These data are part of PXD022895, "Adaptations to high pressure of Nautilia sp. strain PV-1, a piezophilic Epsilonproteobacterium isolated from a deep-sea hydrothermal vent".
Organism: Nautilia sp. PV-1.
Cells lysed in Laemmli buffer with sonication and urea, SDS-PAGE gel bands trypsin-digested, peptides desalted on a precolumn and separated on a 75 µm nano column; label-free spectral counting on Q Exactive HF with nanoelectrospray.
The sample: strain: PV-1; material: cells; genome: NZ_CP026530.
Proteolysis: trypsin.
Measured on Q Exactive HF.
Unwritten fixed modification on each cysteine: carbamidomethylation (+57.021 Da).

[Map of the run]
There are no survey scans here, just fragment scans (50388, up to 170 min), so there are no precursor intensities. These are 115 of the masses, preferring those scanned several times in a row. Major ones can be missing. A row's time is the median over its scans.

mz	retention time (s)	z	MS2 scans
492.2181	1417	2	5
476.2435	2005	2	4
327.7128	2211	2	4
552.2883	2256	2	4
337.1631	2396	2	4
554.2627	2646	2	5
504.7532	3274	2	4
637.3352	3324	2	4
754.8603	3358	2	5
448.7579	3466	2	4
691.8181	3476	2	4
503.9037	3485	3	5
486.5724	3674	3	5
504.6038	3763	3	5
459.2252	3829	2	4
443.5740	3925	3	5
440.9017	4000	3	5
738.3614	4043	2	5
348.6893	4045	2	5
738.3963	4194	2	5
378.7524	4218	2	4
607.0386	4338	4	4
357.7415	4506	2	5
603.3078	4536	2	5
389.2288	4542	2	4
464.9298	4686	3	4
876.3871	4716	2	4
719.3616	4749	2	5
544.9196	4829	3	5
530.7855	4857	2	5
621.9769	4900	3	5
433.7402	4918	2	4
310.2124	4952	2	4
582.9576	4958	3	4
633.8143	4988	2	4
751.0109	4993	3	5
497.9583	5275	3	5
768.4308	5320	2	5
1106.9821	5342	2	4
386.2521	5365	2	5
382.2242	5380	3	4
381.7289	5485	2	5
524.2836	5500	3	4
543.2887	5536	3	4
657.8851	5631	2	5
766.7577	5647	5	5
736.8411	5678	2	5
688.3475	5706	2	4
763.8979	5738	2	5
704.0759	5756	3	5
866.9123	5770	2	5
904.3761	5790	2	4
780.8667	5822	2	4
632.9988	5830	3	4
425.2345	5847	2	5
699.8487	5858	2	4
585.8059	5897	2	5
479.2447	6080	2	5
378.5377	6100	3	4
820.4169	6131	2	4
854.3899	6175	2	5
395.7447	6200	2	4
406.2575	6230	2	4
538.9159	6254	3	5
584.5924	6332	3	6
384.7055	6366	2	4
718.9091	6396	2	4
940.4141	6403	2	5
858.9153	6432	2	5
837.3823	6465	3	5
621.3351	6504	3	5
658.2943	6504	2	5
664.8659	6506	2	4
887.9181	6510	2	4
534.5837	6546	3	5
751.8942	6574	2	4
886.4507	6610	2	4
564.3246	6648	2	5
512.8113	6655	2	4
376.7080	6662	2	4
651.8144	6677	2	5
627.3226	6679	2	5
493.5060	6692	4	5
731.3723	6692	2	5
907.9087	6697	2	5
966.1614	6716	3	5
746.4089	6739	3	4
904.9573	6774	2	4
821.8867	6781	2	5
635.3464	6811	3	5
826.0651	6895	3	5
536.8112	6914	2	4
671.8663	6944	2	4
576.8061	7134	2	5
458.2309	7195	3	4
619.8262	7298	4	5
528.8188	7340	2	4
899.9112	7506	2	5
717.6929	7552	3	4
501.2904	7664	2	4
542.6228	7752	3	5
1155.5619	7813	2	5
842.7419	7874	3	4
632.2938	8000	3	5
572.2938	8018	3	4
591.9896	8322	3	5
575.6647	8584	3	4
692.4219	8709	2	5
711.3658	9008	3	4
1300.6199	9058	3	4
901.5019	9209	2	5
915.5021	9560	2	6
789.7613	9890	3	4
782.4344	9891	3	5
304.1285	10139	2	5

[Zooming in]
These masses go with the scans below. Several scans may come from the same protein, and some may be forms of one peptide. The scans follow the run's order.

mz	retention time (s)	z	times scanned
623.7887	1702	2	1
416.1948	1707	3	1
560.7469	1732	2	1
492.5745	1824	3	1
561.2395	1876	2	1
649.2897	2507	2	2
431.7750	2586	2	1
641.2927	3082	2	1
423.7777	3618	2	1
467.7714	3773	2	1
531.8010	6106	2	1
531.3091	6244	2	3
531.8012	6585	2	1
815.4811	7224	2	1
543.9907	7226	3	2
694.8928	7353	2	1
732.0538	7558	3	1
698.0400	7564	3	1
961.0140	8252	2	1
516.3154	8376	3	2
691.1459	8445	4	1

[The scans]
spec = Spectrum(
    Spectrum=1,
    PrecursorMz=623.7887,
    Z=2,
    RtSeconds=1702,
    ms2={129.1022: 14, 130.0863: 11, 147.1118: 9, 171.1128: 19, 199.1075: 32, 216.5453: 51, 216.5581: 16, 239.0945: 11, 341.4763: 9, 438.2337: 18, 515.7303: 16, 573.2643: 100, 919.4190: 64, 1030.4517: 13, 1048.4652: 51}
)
Marked peaks: 147.11 = y1, 438.23 = y4, 919.42 = y9, 1048.47 = y10, 573.26 = y11 2+, 199.11 = b2, 129.10 = y1-H2O, 130.09 = y1-NH3, 1030.45 = y10-H2O, 515.73 = y10-H2O 2+, 171.11 = a2
Best candidate: TPEGGTHESGFK
Reliability: 0.90

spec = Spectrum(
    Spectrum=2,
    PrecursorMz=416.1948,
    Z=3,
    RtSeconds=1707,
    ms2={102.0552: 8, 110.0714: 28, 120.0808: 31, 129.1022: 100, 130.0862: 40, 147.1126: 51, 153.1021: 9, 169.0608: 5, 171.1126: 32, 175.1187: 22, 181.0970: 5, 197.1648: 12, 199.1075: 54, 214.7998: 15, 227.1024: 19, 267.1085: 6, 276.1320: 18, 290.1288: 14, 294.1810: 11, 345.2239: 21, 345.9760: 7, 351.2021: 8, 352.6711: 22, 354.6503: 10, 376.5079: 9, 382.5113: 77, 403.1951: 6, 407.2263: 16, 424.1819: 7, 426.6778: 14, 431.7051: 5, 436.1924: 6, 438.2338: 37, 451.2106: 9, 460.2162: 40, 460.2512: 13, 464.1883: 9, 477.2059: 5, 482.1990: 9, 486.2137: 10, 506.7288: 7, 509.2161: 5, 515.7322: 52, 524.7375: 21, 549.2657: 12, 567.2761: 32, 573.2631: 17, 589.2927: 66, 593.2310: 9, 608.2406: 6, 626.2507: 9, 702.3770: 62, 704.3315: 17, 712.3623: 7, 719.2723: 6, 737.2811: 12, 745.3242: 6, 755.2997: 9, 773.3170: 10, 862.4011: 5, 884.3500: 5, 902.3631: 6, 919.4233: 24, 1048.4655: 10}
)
Same neutral mass as scan 1, in a different charge state and at about the same time. The peaks in common include that scan's b2, y1, y4, y9, y10 and y11 2+.
Marked peaks: 147.11 = y1, 294.18 = y2, 351.20 = y3, 438.23 = y4, 567.28 = y5, 704.33 = y6, 352.67 = y6 2+, 403.20 = y7 2+, 862.40 = y8, 431.71 = y8 2+, 919.42 = y9, 460.22 = y9 2+, 1048.47 = y10, 524.74 = y10 2+, 573.26 = y11 2+, 382.51 = y11 3+, 199.11 = b2, 477.21 = b10 2+, 129.10 = y1-H2O, 130.09 = y1-NH3, 549.27 = y5-H2O, 451.21 = y9-H2O 2+, 515.73 = y10-H2O 2+, 181.10 = b2-H2O, 424.18 = b5-H2O, 171.11 = a2, 227.10 = int PE, 267.11 = int HE, 102.06 = immonium E, 110.07 = immonium H, 120.08 = immonium F
Best candidate: TPEGGTHESGFK
Reliability: 0.99

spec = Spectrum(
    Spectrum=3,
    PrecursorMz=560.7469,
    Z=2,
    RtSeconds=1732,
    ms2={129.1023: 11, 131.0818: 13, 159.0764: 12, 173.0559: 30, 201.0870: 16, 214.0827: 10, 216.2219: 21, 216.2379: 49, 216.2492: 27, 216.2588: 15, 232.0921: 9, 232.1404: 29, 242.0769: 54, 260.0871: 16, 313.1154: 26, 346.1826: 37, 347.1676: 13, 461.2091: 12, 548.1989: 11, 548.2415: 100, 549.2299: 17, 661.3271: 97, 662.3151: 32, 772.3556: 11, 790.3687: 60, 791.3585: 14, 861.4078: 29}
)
Marked peaks: 232.14 = y2, 346.18 = y3, 461.21 = y4, 548.24 = y5, 661.33 = y6, 790.37 = y7, 861.41 = y8, 173.06 = b2, 260.09 = b3, 772.36 = y7-H2O, 242.08 = b3-H2O, 313.12 = b4-H2O, 232.09 = a3, 131.08 = int SA-CO, 159.08 = int SA, 201.09 = int AE
Best candidate: DGSAEISDNGR
Reliability: 0.99

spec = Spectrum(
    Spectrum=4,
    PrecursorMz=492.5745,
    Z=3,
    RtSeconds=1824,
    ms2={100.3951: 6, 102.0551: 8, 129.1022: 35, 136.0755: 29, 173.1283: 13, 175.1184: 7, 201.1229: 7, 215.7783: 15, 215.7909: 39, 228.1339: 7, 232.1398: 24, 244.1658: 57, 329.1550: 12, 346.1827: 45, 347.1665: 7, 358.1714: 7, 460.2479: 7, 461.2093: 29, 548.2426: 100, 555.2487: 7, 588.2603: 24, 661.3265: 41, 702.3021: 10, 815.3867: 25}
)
Against scan 3, this peptide measures about 355.22 Da heavier. Recurring here: scan 3's y2, y3, y4, y5 and y6.
Marked peaks: 175.12 = y1, 232.14 = y2, 346.18 = y3, 461.21 = y4, 548.24 = y5, 661.33 = y6, 228.13 = b2, 815.39 = b8, 329.16 = y3-NH3, 173.13 = int IS-CO, 201.12 = int IS, 358.17 = int NKD, 102.06 = immonium E
Best candidate: INKDGSAEISDNGR
Reliability: 0.99

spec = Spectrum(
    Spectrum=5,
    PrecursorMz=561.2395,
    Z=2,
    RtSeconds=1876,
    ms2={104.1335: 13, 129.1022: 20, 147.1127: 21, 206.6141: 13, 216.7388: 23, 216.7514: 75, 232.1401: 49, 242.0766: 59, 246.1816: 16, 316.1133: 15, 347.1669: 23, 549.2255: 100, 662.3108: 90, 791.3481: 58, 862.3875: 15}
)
Compared with scan 3, the neutral mass is about 0.99 Da heavier. Recurring here: scan 3's y2. Moved by the same mass: that scan's y3 to 347.17, y5 to 549.23, y6 to 662.31, y7 to 791.35, y8 to 862.39.
Marked peaks: 232.14 = y2, 347.17 = y3, 549.23 = y5, 662.31 = y6, 791.35 = y7, 862.39 = y8, 242.08 = b3-H2O
Best candidate: DGSAEISDN[+0.9840]GR
Reliability: 0.99

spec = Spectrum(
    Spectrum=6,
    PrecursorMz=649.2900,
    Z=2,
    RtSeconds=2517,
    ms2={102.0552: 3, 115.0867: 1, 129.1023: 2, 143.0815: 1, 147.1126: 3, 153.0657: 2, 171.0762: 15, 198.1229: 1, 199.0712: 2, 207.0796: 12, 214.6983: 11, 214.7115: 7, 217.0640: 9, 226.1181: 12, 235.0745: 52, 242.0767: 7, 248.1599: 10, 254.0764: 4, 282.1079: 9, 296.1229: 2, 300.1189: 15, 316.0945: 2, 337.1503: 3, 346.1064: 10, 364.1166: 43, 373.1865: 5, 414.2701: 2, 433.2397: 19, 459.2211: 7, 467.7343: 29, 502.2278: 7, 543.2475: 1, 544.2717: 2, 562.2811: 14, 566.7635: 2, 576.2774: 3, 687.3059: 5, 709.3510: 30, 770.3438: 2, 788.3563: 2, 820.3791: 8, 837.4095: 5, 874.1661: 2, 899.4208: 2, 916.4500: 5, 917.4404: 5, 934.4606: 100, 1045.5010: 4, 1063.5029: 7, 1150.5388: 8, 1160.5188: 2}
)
Marked peaks: 147.11 = y1, 248.16 = y2, 433.24 = y4, 562.28 = y5, 709.35 = y6, 837.41 = y7, 934.46 = y8, 467.73 = y8 2+, 1063.50 = y9, 1150.54 = y10, 235.07 = b2, 364.12 = b3, 129.10 = y1-H2O, 544.27 = y5-H2O, 820.38 = y7-NH3, 916.45 = y8-H2O, 917.44 = y8-NH3, 459.22 = y8-NH3 2+, 1045.50 = y9-H2O, 566.76 = y10-H2O 2+, 171.08 = b2-CH4SO, 217.06 = b2-H2O, 300.12 = b3-CH4SO, 346.11 = b3-H2O, 207.08 = a2, 198.12 = int PQ-CO, 226.12 = int PQ, 373.19 = int PQF, 502.23 = int EPQF, 687.31 = int PQFEGQ, 102.06 = immonium E
Best candidate: M[+15.9949]SEPQFEGQTK
Reliability: 0.99

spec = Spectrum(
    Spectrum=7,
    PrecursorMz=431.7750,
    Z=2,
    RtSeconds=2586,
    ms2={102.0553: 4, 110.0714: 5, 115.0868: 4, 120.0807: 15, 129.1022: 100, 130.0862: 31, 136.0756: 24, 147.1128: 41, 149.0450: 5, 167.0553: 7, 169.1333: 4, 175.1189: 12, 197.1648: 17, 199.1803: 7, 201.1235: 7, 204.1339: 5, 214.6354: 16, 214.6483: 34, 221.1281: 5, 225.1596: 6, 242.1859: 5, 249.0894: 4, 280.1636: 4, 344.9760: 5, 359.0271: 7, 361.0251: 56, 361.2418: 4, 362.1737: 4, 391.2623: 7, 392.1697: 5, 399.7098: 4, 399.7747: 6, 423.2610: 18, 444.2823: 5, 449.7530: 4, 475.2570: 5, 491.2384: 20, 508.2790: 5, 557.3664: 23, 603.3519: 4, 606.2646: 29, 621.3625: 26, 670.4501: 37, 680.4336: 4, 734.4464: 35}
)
Marked peaks: 147.11 = y1, 361.24 = y3, 508.28 = y4, 621.36 = y5, 734.45 = y6, 242.19 = b2, 603.35 = b5, 129.10 = y1-H2O, 130.09 = y1-NH3, 444.28 = y4-CH4SO, 557.37 = y5-CH4SO, 670.45 = y6-CH4SO, 225.16 = b2-NH3, 399.77 = p-CH4SO 2+, 423.26 = p-NH3 2+, 362.17 = int IM[+15.9949]T, 475.26 = int LIM[+15.9949]T
Best candidate: KLIM[+15.9949]TIK
Reliability: 0.99

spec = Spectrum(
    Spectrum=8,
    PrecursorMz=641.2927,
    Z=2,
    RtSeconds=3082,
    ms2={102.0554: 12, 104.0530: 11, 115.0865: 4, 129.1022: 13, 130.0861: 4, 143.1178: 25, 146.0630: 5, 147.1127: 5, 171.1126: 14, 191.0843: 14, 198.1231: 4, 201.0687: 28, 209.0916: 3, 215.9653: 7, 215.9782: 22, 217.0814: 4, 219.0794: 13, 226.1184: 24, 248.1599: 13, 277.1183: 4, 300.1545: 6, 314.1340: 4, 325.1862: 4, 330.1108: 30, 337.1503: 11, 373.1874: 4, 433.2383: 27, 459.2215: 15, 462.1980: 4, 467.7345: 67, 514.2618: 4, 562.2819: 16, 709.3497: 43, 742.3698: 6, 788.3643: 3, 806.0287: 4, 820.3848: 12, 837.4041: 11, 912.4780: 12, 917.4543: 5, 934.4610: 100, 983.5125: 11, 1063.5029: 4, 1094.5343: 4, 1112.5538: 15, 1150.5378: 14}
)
Relative to scan 6, the neutral mass is about 15.99 Da lighter. The peaks in common include scan 6's y4, y5, y6, y7, y8, y8 2+, y9 and y10. Moved by the same mass: scan 6's b2 to 219.08.
Marked peaks: 147.11 = y1, 248.16 = y2, 433.24 = y4, 562.28 = y5, 709.35 = y6, 837.40 = y7, 934.46 = y8, 467.73 = y8 2+, 1063.50 = y9, 1150.54 = y10, 219.08 = b2, 129.10 = y1-H2O, 130.09 = y1-NH3, 820.38 = y7-NH3, 459.22 = y8-NH3 2+, 201.07 = b2-H2O, 330.11 = b3-H2O, 191.08 = a2, 198.12 = int PQ-CO, 217.08 = int SE, 226.12 = int PQ, 277.12 = int FE, 314.13 = int SEP, 373.19 = int PQF, 462.20 = int QFEG, 102.06 = immonium E, 104.05 = immonium M
Best candidate: MSEPQFEGQTK
Reliability: 0.99

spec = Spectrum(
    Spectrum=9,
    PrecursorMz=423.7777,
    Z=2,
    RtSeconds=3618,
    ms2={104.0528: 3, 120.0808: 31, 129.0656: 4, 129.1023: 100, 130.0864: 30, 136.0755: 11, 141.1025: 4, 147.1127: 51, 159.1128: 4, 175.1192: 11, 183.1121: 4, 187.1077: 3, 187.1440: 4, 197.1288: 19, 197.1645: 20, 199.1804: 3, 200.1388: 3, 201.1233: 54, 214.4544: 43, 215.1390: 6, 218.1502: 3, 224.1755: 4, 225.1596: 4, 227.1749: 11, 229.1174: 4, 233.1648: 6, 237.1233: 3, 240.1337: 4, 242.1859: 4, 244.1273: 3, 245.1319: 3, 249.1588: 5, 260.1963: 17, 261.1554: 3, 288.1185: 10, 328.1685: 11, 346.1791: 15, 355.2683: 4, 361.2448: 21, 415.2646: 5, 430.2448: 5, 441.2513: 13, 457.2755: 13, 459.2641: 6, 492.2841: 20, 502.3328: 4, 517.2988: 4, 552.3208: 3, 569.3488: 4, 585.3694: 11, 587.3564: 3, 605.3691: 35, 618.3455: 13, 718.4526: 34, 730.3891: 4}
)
Compared with scan 7, the neutral mass is about 15.99 Da lighter. Shared peaks include that scan's b2, y1 and y3. Shifted by that mass: scan 7's b5 to 587.36, y4 to 492.28, y5 to 605.37, y6 to 718.45.
Marked peaks: 147.11 = y1, 260.20 = y2, 361.24 = y3, 492.28 = y4, 605.37 = y5, 718.45 = y6, 242.19 = b2, 355.27 = b3, 587.36 = b5, 129.10 = y1-H2O, 130.09 = y1-NH3, 224.18 = b2-H2O, 225.16 = b2-NH3, 569.35 = b5-H2O, 415.26 = p-NH3 2+, 328.17 = int IMT-H2O, 346.18 = int IMT, 459.26 = int LIMT, 104.05 = immonium M
Best candidate: KLIMTIK
Reliability: 0.99

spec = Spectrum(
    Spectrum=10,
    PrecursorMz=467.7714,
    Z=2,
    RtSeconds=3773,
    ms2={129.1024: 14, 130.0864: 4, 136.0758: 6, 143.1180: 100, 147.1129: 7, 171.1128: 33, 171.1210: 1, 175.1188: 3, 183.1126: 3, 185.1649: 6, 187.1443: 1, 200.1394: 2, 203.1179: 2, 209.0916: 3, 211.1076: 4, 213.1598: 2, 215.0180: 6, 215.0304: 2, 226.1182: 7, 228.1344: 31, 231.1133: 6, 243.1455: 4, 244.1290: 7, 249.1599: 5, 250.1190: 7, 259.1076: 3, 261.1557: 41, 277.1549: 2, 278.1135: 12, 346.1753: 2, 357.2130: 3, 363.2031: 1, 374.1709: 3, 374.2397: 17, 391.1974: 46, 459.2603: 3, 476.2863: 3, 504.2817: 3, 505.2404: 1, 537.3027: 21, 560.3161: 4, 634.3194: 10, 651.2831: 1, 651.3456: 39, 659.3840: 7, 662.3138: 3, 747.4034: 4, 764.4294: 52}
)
Marked peaks: 147.11 = y1, 261.16 = y2, 374.24 = y3, 537.30 = y4, 651.35 = y5, 764.43 = y6, 171.11 = b2, 129.10 = y1-H2O, 130.09 = y1-NH3, 243.15 = y2-H2O, 244.13 = y2-NH3, 357.21 = y3-NH3, 634.32 = y5-NH3, 747.40 = y6-NH3, 143.12 = a2, 459.26 = p-NH3 2+, 185.16 = int VI-CO, 200.14 = int IN-CO, 213.16 = int VI, 228.13 = int IN, 249.16 = int YI-CO, 250.12 = int NY-CO, 277.15 = int YI, 278.11 = int NY, 391.20 = int INY, 504.28 = int INYI, 505.24 = int NYIN, 136.08 = immonium Y
Best candidate: AVINYINK
Reliability: 0.99

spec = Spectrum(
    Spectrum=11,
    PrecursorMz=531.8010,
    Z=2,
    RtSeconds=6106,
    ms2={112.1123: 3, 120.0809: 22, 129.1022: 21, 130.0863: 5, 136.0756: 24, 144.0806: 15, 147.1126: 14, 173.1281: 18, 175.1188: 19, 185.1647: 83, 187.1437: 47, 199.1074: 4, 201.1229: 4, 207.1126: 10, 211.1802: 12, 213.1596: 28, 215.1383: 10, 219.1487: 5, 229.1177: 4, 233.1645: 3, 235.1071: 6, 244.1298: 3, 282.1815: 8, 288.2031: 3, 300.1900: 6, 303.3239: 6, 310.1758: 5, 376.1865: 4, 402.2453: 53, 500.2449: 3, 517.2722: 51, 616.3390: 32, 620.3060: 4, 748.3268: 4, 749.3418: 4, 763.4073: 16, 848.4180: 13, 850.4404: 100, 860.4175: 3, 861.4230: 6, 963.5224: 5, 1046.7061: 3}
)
Marked peaks: 175.12 = y1, 288.20 = y2, 402.25 = y3, 517.27 = y4, 616.34 = y5, 763.41 = y6, 850.44 = y7, 963.52 = y8, 213.16 = b2, 300.19 = b3, 500.24 = y4-NH3, 282.18 = b3-H2O, 185.16 = a2, 173.13 = int LS-CO, 201.12 = int LS, 207.11 = int SF-CO, 235.11 = int SF, 120.08 = immonium F
Best candidate: VLSFVN[+0.9840]NIR
Reliability: 0.98

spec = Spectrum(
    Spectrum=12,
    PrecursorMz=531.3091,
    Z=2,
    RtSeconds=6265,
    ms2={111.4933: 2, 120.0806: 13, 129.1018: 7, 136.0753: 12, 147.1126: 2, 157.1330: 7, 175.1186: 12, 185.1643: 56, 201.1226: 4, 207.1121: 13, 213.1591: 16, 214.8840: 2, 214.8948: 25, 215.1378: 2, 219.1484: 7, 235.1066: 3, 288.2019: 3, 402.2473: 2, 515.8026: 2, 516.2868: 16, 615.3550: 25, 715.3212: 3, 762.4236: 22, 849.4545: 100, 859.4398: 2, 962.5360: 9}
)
Relative to scan 11, the neutral mass is about 0.98 Da lighter. Recurring here: scan 11's b2, y1, y2 and y3. Shifted by that mass: that scan's y4 to 516.29, y5 to 615.36, y6 to 762.42, y7 to 849.45, y8 to 962.54.
Marked peaks: 175.12 = y1, 288.20 = y2, 402.25 = y3, 516.29 = y4, 615.36 = y5, 762.42 = y6, 849.45 = y7, 962.54 = y8, 213.16 = b2, 185.16 = a2, 201.12 = int LS, 207.11 = int SF-CO, 235.11 = int SF, 120.08 = immonium F
Best candidate: VLSFVNNIR
Reliability: 0.99

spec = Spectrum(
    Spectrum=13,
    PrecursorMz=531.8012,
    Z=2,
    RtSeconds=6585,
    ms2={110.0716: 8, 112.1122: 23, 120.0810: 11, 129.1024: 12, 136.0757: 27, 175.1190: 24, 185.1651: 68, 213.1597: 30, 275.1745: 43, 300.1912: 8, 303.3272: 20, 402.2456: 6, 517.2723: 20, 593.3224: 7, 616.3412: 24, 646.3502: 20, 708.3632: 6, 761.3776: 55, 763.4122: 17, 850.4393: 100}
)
Same precursor as scan 11, but 8 min later. Recurring here: scan 11's b2, b3, y1, y3, y4, y5, y6 and y7.
Marked peaks: 175.12 = y1, 402.25 = y3, 517.27 = y4, 616.34 = y5, 763.41 = y6, 850.44 = y7, 213.16 = b2, 300.19 = b3, 185.17 = a2, 120.08 = immonium F
Best candidate: VLSFVN[+0.9840]NIR
Reliability: 0.95

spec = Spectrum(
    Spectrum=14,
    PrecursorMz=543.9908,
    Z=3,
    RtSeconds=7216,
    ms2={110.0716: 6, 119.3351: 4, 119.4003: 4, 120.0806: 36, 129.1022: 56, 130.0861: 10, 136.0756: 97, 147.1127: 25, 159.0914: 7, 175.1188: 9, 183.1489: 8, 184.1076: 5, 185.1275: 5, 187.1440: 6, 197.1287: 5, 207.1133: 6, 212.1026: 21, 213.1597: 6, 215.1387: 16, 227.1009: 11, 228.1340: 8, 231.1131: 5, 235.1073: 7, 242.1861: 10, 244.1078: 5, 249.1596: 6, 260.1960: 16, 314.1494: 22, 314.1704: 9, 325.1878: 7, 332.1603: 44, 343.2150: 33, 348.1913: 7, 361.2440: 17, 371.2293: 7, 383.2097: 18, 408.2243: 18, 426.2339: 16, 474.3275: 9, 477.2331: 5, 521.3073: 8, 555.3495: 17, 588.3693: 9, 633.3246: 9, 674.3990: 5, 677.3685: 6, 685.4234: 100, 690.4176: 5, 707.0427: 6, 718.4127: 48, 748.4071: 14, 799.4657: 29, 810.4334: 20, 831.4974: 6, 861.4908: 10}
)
Marked peaks: 147.11 = y1, 260.20 = y2, 361.24 = y3, 474.33 = y4, 588.37 = y5, 685.42 = y6, 343.22 = y6 2+, 799.47 = y7, 242.19 = b2, 371.23 = b3, 555.35 = b5, 718.41 = b6, 831.50 = b7, 129.10 = y1-H2O, 130.09 = y1-NH3, 677.37 = b12-NH3 2+, 690.42 = a6, 184.11 = int NP-CO, 185.13 = int LA, 187.14 = int IT-CO, 197.13 = int IT-H2O, 207.11 = int AY-CO, 212.10 = int NP, 215.14 = int IT, 228.13 = int LN, 235.11 = int AY, 314.17 = int ELA, 325.19 = int LNP, 348.19 = int LAY, 426.23 = int PNIT, 477.23 = int ELAY, 136.08 = immonium Y
Best candidate: LKELAYLNPNITIK
Reliability: 0.99

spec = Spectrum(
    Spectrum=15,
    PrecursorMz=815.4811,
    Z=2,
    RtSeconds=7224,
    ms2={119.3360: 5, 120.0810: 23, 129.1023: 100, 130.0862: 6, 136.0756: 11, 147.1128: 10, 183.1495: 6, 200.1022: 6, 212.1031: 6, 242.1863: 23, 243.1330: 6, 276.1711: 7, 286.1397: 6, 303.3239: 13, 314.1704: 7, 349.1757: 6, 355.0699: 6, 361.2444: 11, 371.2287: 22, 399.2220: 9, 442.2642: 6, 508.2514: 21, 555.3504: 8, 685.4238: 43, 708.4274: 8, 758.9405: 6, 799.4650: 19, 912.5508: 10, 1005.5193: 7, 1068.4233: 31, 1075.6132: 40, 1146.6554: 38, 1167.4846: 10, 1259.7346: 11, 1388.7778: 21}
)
The same neutral mass as scan 14, in a different charge state and at about the same time. The peaks in common include that scan's b2, b3, b5, y1, y3, y6 and y7.
Marked peaks: 147.11 = y1, 361.24 = y3, 685.42 = y6, 799.47 = y7, 912.55 = y8, 1075.61 = y9, 1146.66 = y10, 1259.73 = y11, 1388.78 = y12, 758.94 = y13 2+, 242.19 = b2, 371.23 = b3, 555.35 = b5, 129.10 = y1-H2O, 130.09 = y1-NH3, 212.10 = int NP, 243.13 = int EL, 314.17 = int ELA, 442.26 = int KELA, 136.08 = immonium Y
Best candidate: LKELAYLNPNITIK
Reliability: 0.99

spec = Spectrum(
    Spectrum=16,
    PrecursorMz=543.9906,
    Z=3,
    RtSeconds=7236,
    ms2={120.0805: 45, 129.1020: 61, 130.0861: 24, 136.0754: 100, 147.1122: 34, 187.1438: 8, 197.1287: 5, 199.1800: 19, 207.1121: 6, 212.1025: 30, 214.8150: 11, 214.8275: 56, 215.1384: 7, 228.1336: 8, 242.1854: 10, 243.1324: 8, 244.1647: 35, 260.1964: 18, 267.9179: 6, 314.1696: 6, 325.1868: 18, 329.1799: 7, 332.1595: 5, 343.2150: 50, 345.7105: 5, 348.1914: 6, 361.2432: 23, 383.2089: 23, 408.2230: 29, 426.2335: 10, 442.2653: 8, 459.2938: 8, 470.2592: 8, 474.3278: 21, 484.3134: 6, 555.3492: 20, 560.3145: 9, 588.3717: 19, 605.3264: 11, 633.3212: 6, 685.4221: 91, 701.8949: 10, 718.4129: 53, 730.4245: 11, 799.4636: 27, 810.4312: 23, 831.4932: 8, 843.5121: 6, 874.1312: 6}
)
The same precursor as scan 14 and at about the same time. The peaks in common include that scan's y1, y2, y3, y4, y5, y6, y6 2+ and y7.
Marked peaks: 147.11 = y1, 260.20 = y2, 361.24 = y3, 474.33 = y4, 588.37 = y5, 685.42 = y6, 343.22 = y6 2+, 799.46 = y7, 242.19 = b2, 484.31 = b4, 555.35 = b5, 718.41 = b6, 831.49 = b7, 129.10 = y1-H2O, 130.09 = y1-NH3, 187.14 = int IT-CO, 197.13 = int IT-H2O, 212.10 = int NP, 215.14 = int IT, 228.13 = int LN, 243.13 = int EL, 314.17 = int ELA, 325.19 = int LNP, 329.18 = int NIT, 348.19 = int LAY, 426.23 = int PNIT, 442.27 = int KELA, 136.08 = immonium Y
Best candidate: LKELAYLNPNITIK
Reliability: 0.99

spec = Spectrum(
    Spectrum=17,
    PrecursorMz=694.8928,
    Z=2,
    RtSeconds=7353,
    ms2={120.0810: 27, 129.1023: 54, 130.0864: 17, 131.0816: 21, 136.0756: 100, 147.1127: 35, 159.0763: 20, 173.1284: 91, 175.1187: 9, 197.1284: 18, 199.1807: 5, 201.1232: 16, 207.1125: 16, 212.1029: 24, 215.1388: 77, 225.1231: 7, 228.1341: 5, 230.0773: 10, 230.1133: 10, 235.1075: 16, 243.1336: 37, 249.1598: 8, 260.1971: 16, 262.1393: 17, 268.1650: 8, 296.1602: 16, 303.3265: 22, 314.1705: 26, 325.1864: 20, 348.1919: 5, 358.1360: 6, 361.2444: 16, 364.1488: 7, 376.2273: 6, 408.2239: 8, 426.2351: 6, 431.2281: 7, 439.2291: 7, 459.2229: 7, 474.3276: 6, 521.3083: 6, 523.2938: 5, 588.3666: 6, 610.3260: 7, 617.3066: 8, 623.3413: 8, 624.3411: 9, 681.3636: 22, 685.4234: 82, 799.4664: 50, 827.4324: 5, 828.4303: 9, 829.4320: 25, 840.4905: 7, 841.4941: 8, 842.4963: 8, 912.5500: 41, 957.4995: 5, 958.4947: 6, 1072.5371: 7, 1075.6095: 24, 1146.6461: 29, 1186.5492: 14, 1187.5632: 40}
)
Compared with scan 15, this peptide measures about 241.18 Da lighter. Shared peaks include that scan's y1, y3, y6, y7, y8, y9 and y10. Shifted by that mass: scan 15's b5 to 314.17 (b3 here).
Marked peaks: 147.11 = y1, 260.20 = y2, 361.24 = y3, 474.33 = y4, 588.37 = y5, 685.42 = y6, 799.47 = y7, 912.55 = y8, 1075.61 = y9, 1146.65 = y10, 243.13 = b2, 314.17 = b3, 129.10 = y1-H2O, 130.09 = y1-NH3, 225.12 = b2-H2O, 296.16 = b3-H2O, 459.22 = b4-H2O, 215.14 = a2, 207.11 = int AY-CO, 212.10 = int NP, 228.13 = int LN, 235.11 = int AY, 325.19 = int LNP, 348.19 = int LAY, 426.24 = int PNIT, 439.23 = int LNPN, 136.08 = immonium Y
Best candidate: ELAYLNPNITIK
Reliability: 0.99

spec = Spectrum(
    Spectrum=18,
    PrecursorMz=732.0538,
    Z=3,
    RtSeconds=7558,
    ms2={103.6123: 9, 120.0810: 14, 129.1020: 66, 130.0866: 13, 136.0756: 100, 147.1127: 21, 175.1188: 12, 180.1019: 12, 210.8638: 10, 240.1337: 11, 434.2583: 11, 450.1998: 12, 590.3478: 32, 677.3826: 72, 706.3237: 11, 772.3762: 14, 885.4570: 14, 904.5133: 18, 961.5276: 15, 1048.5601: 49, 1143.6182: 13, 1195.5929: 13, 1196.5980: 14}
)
Marked peaks: 147.11 = y1, 434.26 = y4, 590.35 = y6, 677.38 = y7, 904.51 = y9, 961.53 = y10, 1048.56 = y11, 1195.59 = y12, 772.38 = b7, 885.46 = b8, 129.10 = y1-H2O, 130.09 = y1-NH3, 240.13 = b2-H2O, 1196.60 = y12 isotope
Best candidate: EKESLNALLM[+15.9949]SGNISGVSSLK via the M+1 peak
Reliability: 0.99

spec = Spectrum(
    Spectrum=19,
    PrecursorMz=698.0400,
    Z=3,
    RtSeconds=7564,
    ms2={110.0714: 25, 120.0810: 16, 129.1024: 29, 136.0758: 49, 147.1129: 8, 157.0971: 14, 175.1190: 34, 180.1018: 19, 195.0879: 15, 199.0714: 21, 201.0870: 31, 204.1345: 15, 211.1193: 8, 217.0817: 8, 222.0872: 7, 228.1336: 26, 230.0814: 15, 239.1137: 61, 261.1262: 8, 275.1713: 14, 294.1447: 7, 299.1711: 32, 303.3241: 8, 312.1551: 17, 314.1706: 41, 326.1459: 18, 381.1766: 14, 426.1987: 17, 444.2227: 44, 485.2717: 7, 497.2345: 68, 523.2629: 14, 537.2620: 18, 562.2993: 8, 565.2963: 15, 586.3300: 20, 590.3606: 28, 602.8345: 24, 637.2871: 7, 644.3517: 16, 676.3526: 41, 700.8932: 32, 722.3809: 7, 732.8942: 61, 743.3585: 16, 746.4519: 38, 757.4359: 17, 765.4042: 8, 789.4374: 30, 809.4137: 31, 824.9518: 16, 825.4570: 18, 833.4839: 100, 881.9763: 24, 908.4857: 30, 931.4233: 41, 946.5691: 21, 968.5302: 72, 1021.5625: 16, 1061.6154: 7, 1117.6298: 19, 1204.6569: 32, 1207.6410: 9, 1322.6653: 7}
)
Marked peaks: 175.12 = y1, 590.36 = y5, 746.45 = y7, 833.48 = y8, 946.57 = y9, 1117.63 = y11, 1204.66 = y12, 602.83 = y12 2+, 676.35 = y13 2+, 732.89 = y14 2+, 789.44 = y15 2+, 824.95 = y16 2+, 881.98 = y17 2+, 217.08 = b2, 644.35 = y13-CH4SO 2+, 700.89 = y14-CH4SO 2+, 757.44 = y15-CH4SO 2+, 199.07 = b2-H2O, 312.16 = b3-H2O, 426.20 = b4-H2O, 497.23 = b5-H2O, 299.17 = int LNA, 825.46 = y16 2+ isotope
Best candidate: ESLNALLM[+15.9949]SGNISGVSSLKR
Reliability: 0.99

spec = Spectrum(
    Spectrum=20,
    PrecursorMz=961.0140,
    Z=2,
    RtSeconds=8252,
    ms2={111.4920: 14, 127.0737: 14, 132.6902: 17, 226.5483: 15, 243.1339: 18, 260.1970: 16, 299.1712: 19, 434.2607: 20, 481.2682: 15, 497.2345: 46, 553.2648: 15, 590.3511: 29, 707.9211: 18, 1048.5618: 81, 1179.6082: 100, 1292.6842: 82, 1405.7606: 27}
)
Marked peaks: 260.20 = y2, 434.26 = y4, 590.35 = y6, 481.27 = y10 2+, 1048.56 = y11, 1179.61 = y12, 1292.68 = y13, 1405.76 = y14, 497.23 = b5-H2O, 299.17 = int LNA
Best candidate: ESLNALLMSGNISGVSSLK via the M+1 peak
Reliability: 0.90

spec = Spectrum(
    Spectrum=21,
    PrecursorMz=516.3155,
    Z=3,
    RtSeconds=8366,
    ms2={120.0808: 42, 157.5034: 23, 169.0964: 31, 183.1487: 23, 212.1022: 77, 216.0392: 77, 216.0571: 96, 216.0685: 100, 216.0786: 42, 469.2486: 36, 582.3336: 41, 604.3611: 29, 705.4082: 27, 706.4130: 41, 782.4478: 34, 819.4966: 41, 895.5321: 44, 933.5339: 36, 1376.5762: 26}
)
Marked peaks: 469.25 = y5, 582.33 = y6, 782.45 = y8, 895.53 = y9, 183.15 = a2
Best candidate: IPAATVVLTVLHAGGK
Reliability: 0.90

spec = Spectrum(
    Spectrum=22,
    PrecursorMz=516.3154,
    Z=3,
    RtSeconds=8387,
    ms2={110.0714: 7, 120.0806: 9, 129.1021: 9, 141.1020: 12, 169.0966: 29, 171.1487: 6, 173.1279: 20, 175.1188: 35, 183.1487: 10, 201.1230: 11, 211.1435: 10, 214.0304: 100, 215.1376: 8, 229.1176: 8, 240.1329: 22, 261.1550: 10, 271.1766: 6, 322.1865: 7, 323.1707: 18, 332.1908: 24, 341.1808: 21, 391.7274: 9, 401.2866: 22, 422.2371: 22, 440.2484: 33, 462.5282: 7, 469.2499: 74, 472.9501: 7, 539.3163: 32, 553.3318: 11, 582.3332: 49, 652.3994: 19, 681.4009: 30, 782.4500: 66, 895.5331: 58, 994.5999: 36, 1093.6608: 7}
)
The same precursor as scan 21 and at about the same time. Shared peaks include that scan's y5, y6, y8 and y9.
Marked peaks: 261.16 = y3, 332.19 = y4, 469.25 = y5, 582.33 = y6, 681.40 = y7, 782.45 = y8, 391.73 = y8 2+, 895.53 = y9, 994.60 = y10, 1093.66 = y11, 211.14 = b2, 553.33 = b6, 652.40 = b7, 129.10 = y1-H2O, 183.15 = a2, 141.10 = int PA-CO, 169.10 = int PA, 173.13 = int TV-CO, 201.12 = int TV, 215.14 = int LT, 240.13 = int PAA, 322.19 = int LHA, 341.18 = int PAAT, 440.25 = int PAATV, 539.32 = int PAATVV, 110.07 = immonium H
Best candidate: IPAATVVLTVLHAGGK
Reliability: 0.99

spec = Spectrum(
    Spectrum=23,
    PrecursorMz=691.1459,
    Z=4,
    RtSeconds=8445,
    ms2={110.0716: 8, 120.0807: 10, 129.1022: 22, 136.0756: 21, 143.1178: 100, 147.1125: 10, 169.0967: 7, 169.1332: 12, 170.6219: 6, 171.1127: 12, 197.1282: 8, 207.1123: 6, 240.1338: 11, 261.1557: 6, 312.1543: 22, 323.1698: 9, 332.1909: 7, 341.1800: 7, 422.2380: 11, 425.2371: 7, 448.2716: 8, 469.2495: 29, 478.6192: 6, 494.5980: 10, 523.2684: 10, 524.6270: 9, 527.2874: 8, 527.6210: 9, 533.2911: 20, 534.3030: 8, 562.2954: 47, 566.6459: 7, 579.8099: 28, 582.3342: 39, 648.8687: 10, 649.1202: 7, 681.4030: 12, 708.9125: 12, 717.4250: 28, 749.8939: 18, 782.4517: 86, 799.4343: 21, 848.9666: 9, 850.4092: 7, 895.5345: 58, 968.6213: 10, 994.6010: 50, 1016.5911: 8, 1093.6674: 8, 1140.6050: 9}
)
Compared with scan 21, the neutral mass is about 1214.63 Da heavier. The peaks in common include scan 21's y5, y6, y8 and y9.
Marked peaks: 147.11 = y1, 261.16 = y3, 332.19 = y4, 469.25 = y5, 582.33 = y6, 681.40 = y7, 782.45 = y8, 895.53 = y9, 448.27 = y9 2+, 994.60 = y10, 1093.67 = y11, 717.43 = y15 2+, 478.62 = y15 3+, 171.11 = b2, 129.10 = y1-H2O, 708.91 = y15-NH3 2+, 143.12 = a2, 169.10 = int PA, 169.13 = int PV-CO, 197.13 = int PV, 240.13 = int PAA, 312.15 = int PVD, 341.18 = int PAAT, 425.24 = int IPVD, 562.30 = int PVDIH, 110.07 = immonium H
Best candidate: GIPVDIHPEEKIPAATVVLTVLHAGGK
Reliability: 0.90

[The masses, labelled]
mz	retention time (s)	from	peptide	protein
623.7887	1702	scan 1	TPEGGTHESGFK	gyrB
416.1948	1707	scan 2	TPEGGTHESGFK	gyrB
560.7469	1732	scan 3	DGSAEISDNGR	gyrB
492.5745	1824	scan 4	INKDGSAEISDNGR	gyrB
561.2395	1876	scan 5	DGSAEISDN[+0.9840]GR	gyrB
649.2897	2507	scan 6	M[+15.9949]SEPQFEGQTK	gyrB
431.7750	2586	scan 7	KLIM[+15.9949]TIK	gyrB
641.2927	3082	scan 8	MSEPQFEGQTK	gyrB
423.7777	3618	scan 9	KLIMTIK	gyrB
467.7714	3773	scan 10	AVINYINK	gyrB
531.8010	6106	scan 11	VLSFVN[+0.9840]NIR	gyrB
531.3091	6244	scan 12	VLSFVNNIR	gyrB
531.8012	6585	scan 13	VLSFVN[+0.9840]NIR	gyrB
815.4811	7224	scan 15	LKELAYLNPNITIK	gyrB
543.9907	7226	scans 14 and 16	LKELAYLNPNITIK	gyrB
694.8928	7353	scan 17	ELAYLNPNITIK	gyrB
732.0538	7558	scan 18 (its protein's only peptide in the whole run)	EKESLNALLM[+15.9949]SGNISGVSSLK via the M+1 peak	Exbb\tolq family transport protein (B9L7Y9) (rests on one peptide)
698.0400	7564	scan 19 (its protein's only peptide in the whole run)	ESLNALLM[+15.9949]SGNISGVSSLKR	Exbb\tolq family transport protein (B9L7Y9) (rests on one peptide)
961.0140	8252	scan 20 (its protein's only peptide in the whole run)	ESLNALLMSGNISGVSSLK via the M+1 peak	Exbb\tolq family transport protein (B9L7Y9) (rests on one peptide)
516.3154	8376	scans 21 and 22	IPAATVVLTVLHAGGK	gyrB
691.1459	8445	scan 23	GIPVDIHPEEKIPAATVVLTVLHAGGK	gyrB

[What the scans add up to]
- Scans 1, 2, 3, 4, 5, 6, 7, 8, 9, 10, 11, 12, 13, 14, 15, 16, 17, 21, 22 and 23: 11 peptides of DNA gyrase subunit B (gyrB, B9L737, Nautilia profundicola). These scans cover residues 61-101, 127-133, 188-201, 265-285, 291-298 and 325-335 of its 758 residues.
- Scans 18, 19 and 20: 3 peptides of Exbb\tolq family transport protein (NAMH_0324, B9L7Y9, Nautilia profundicola). These scans cover residues 46-67 of its 182 residues.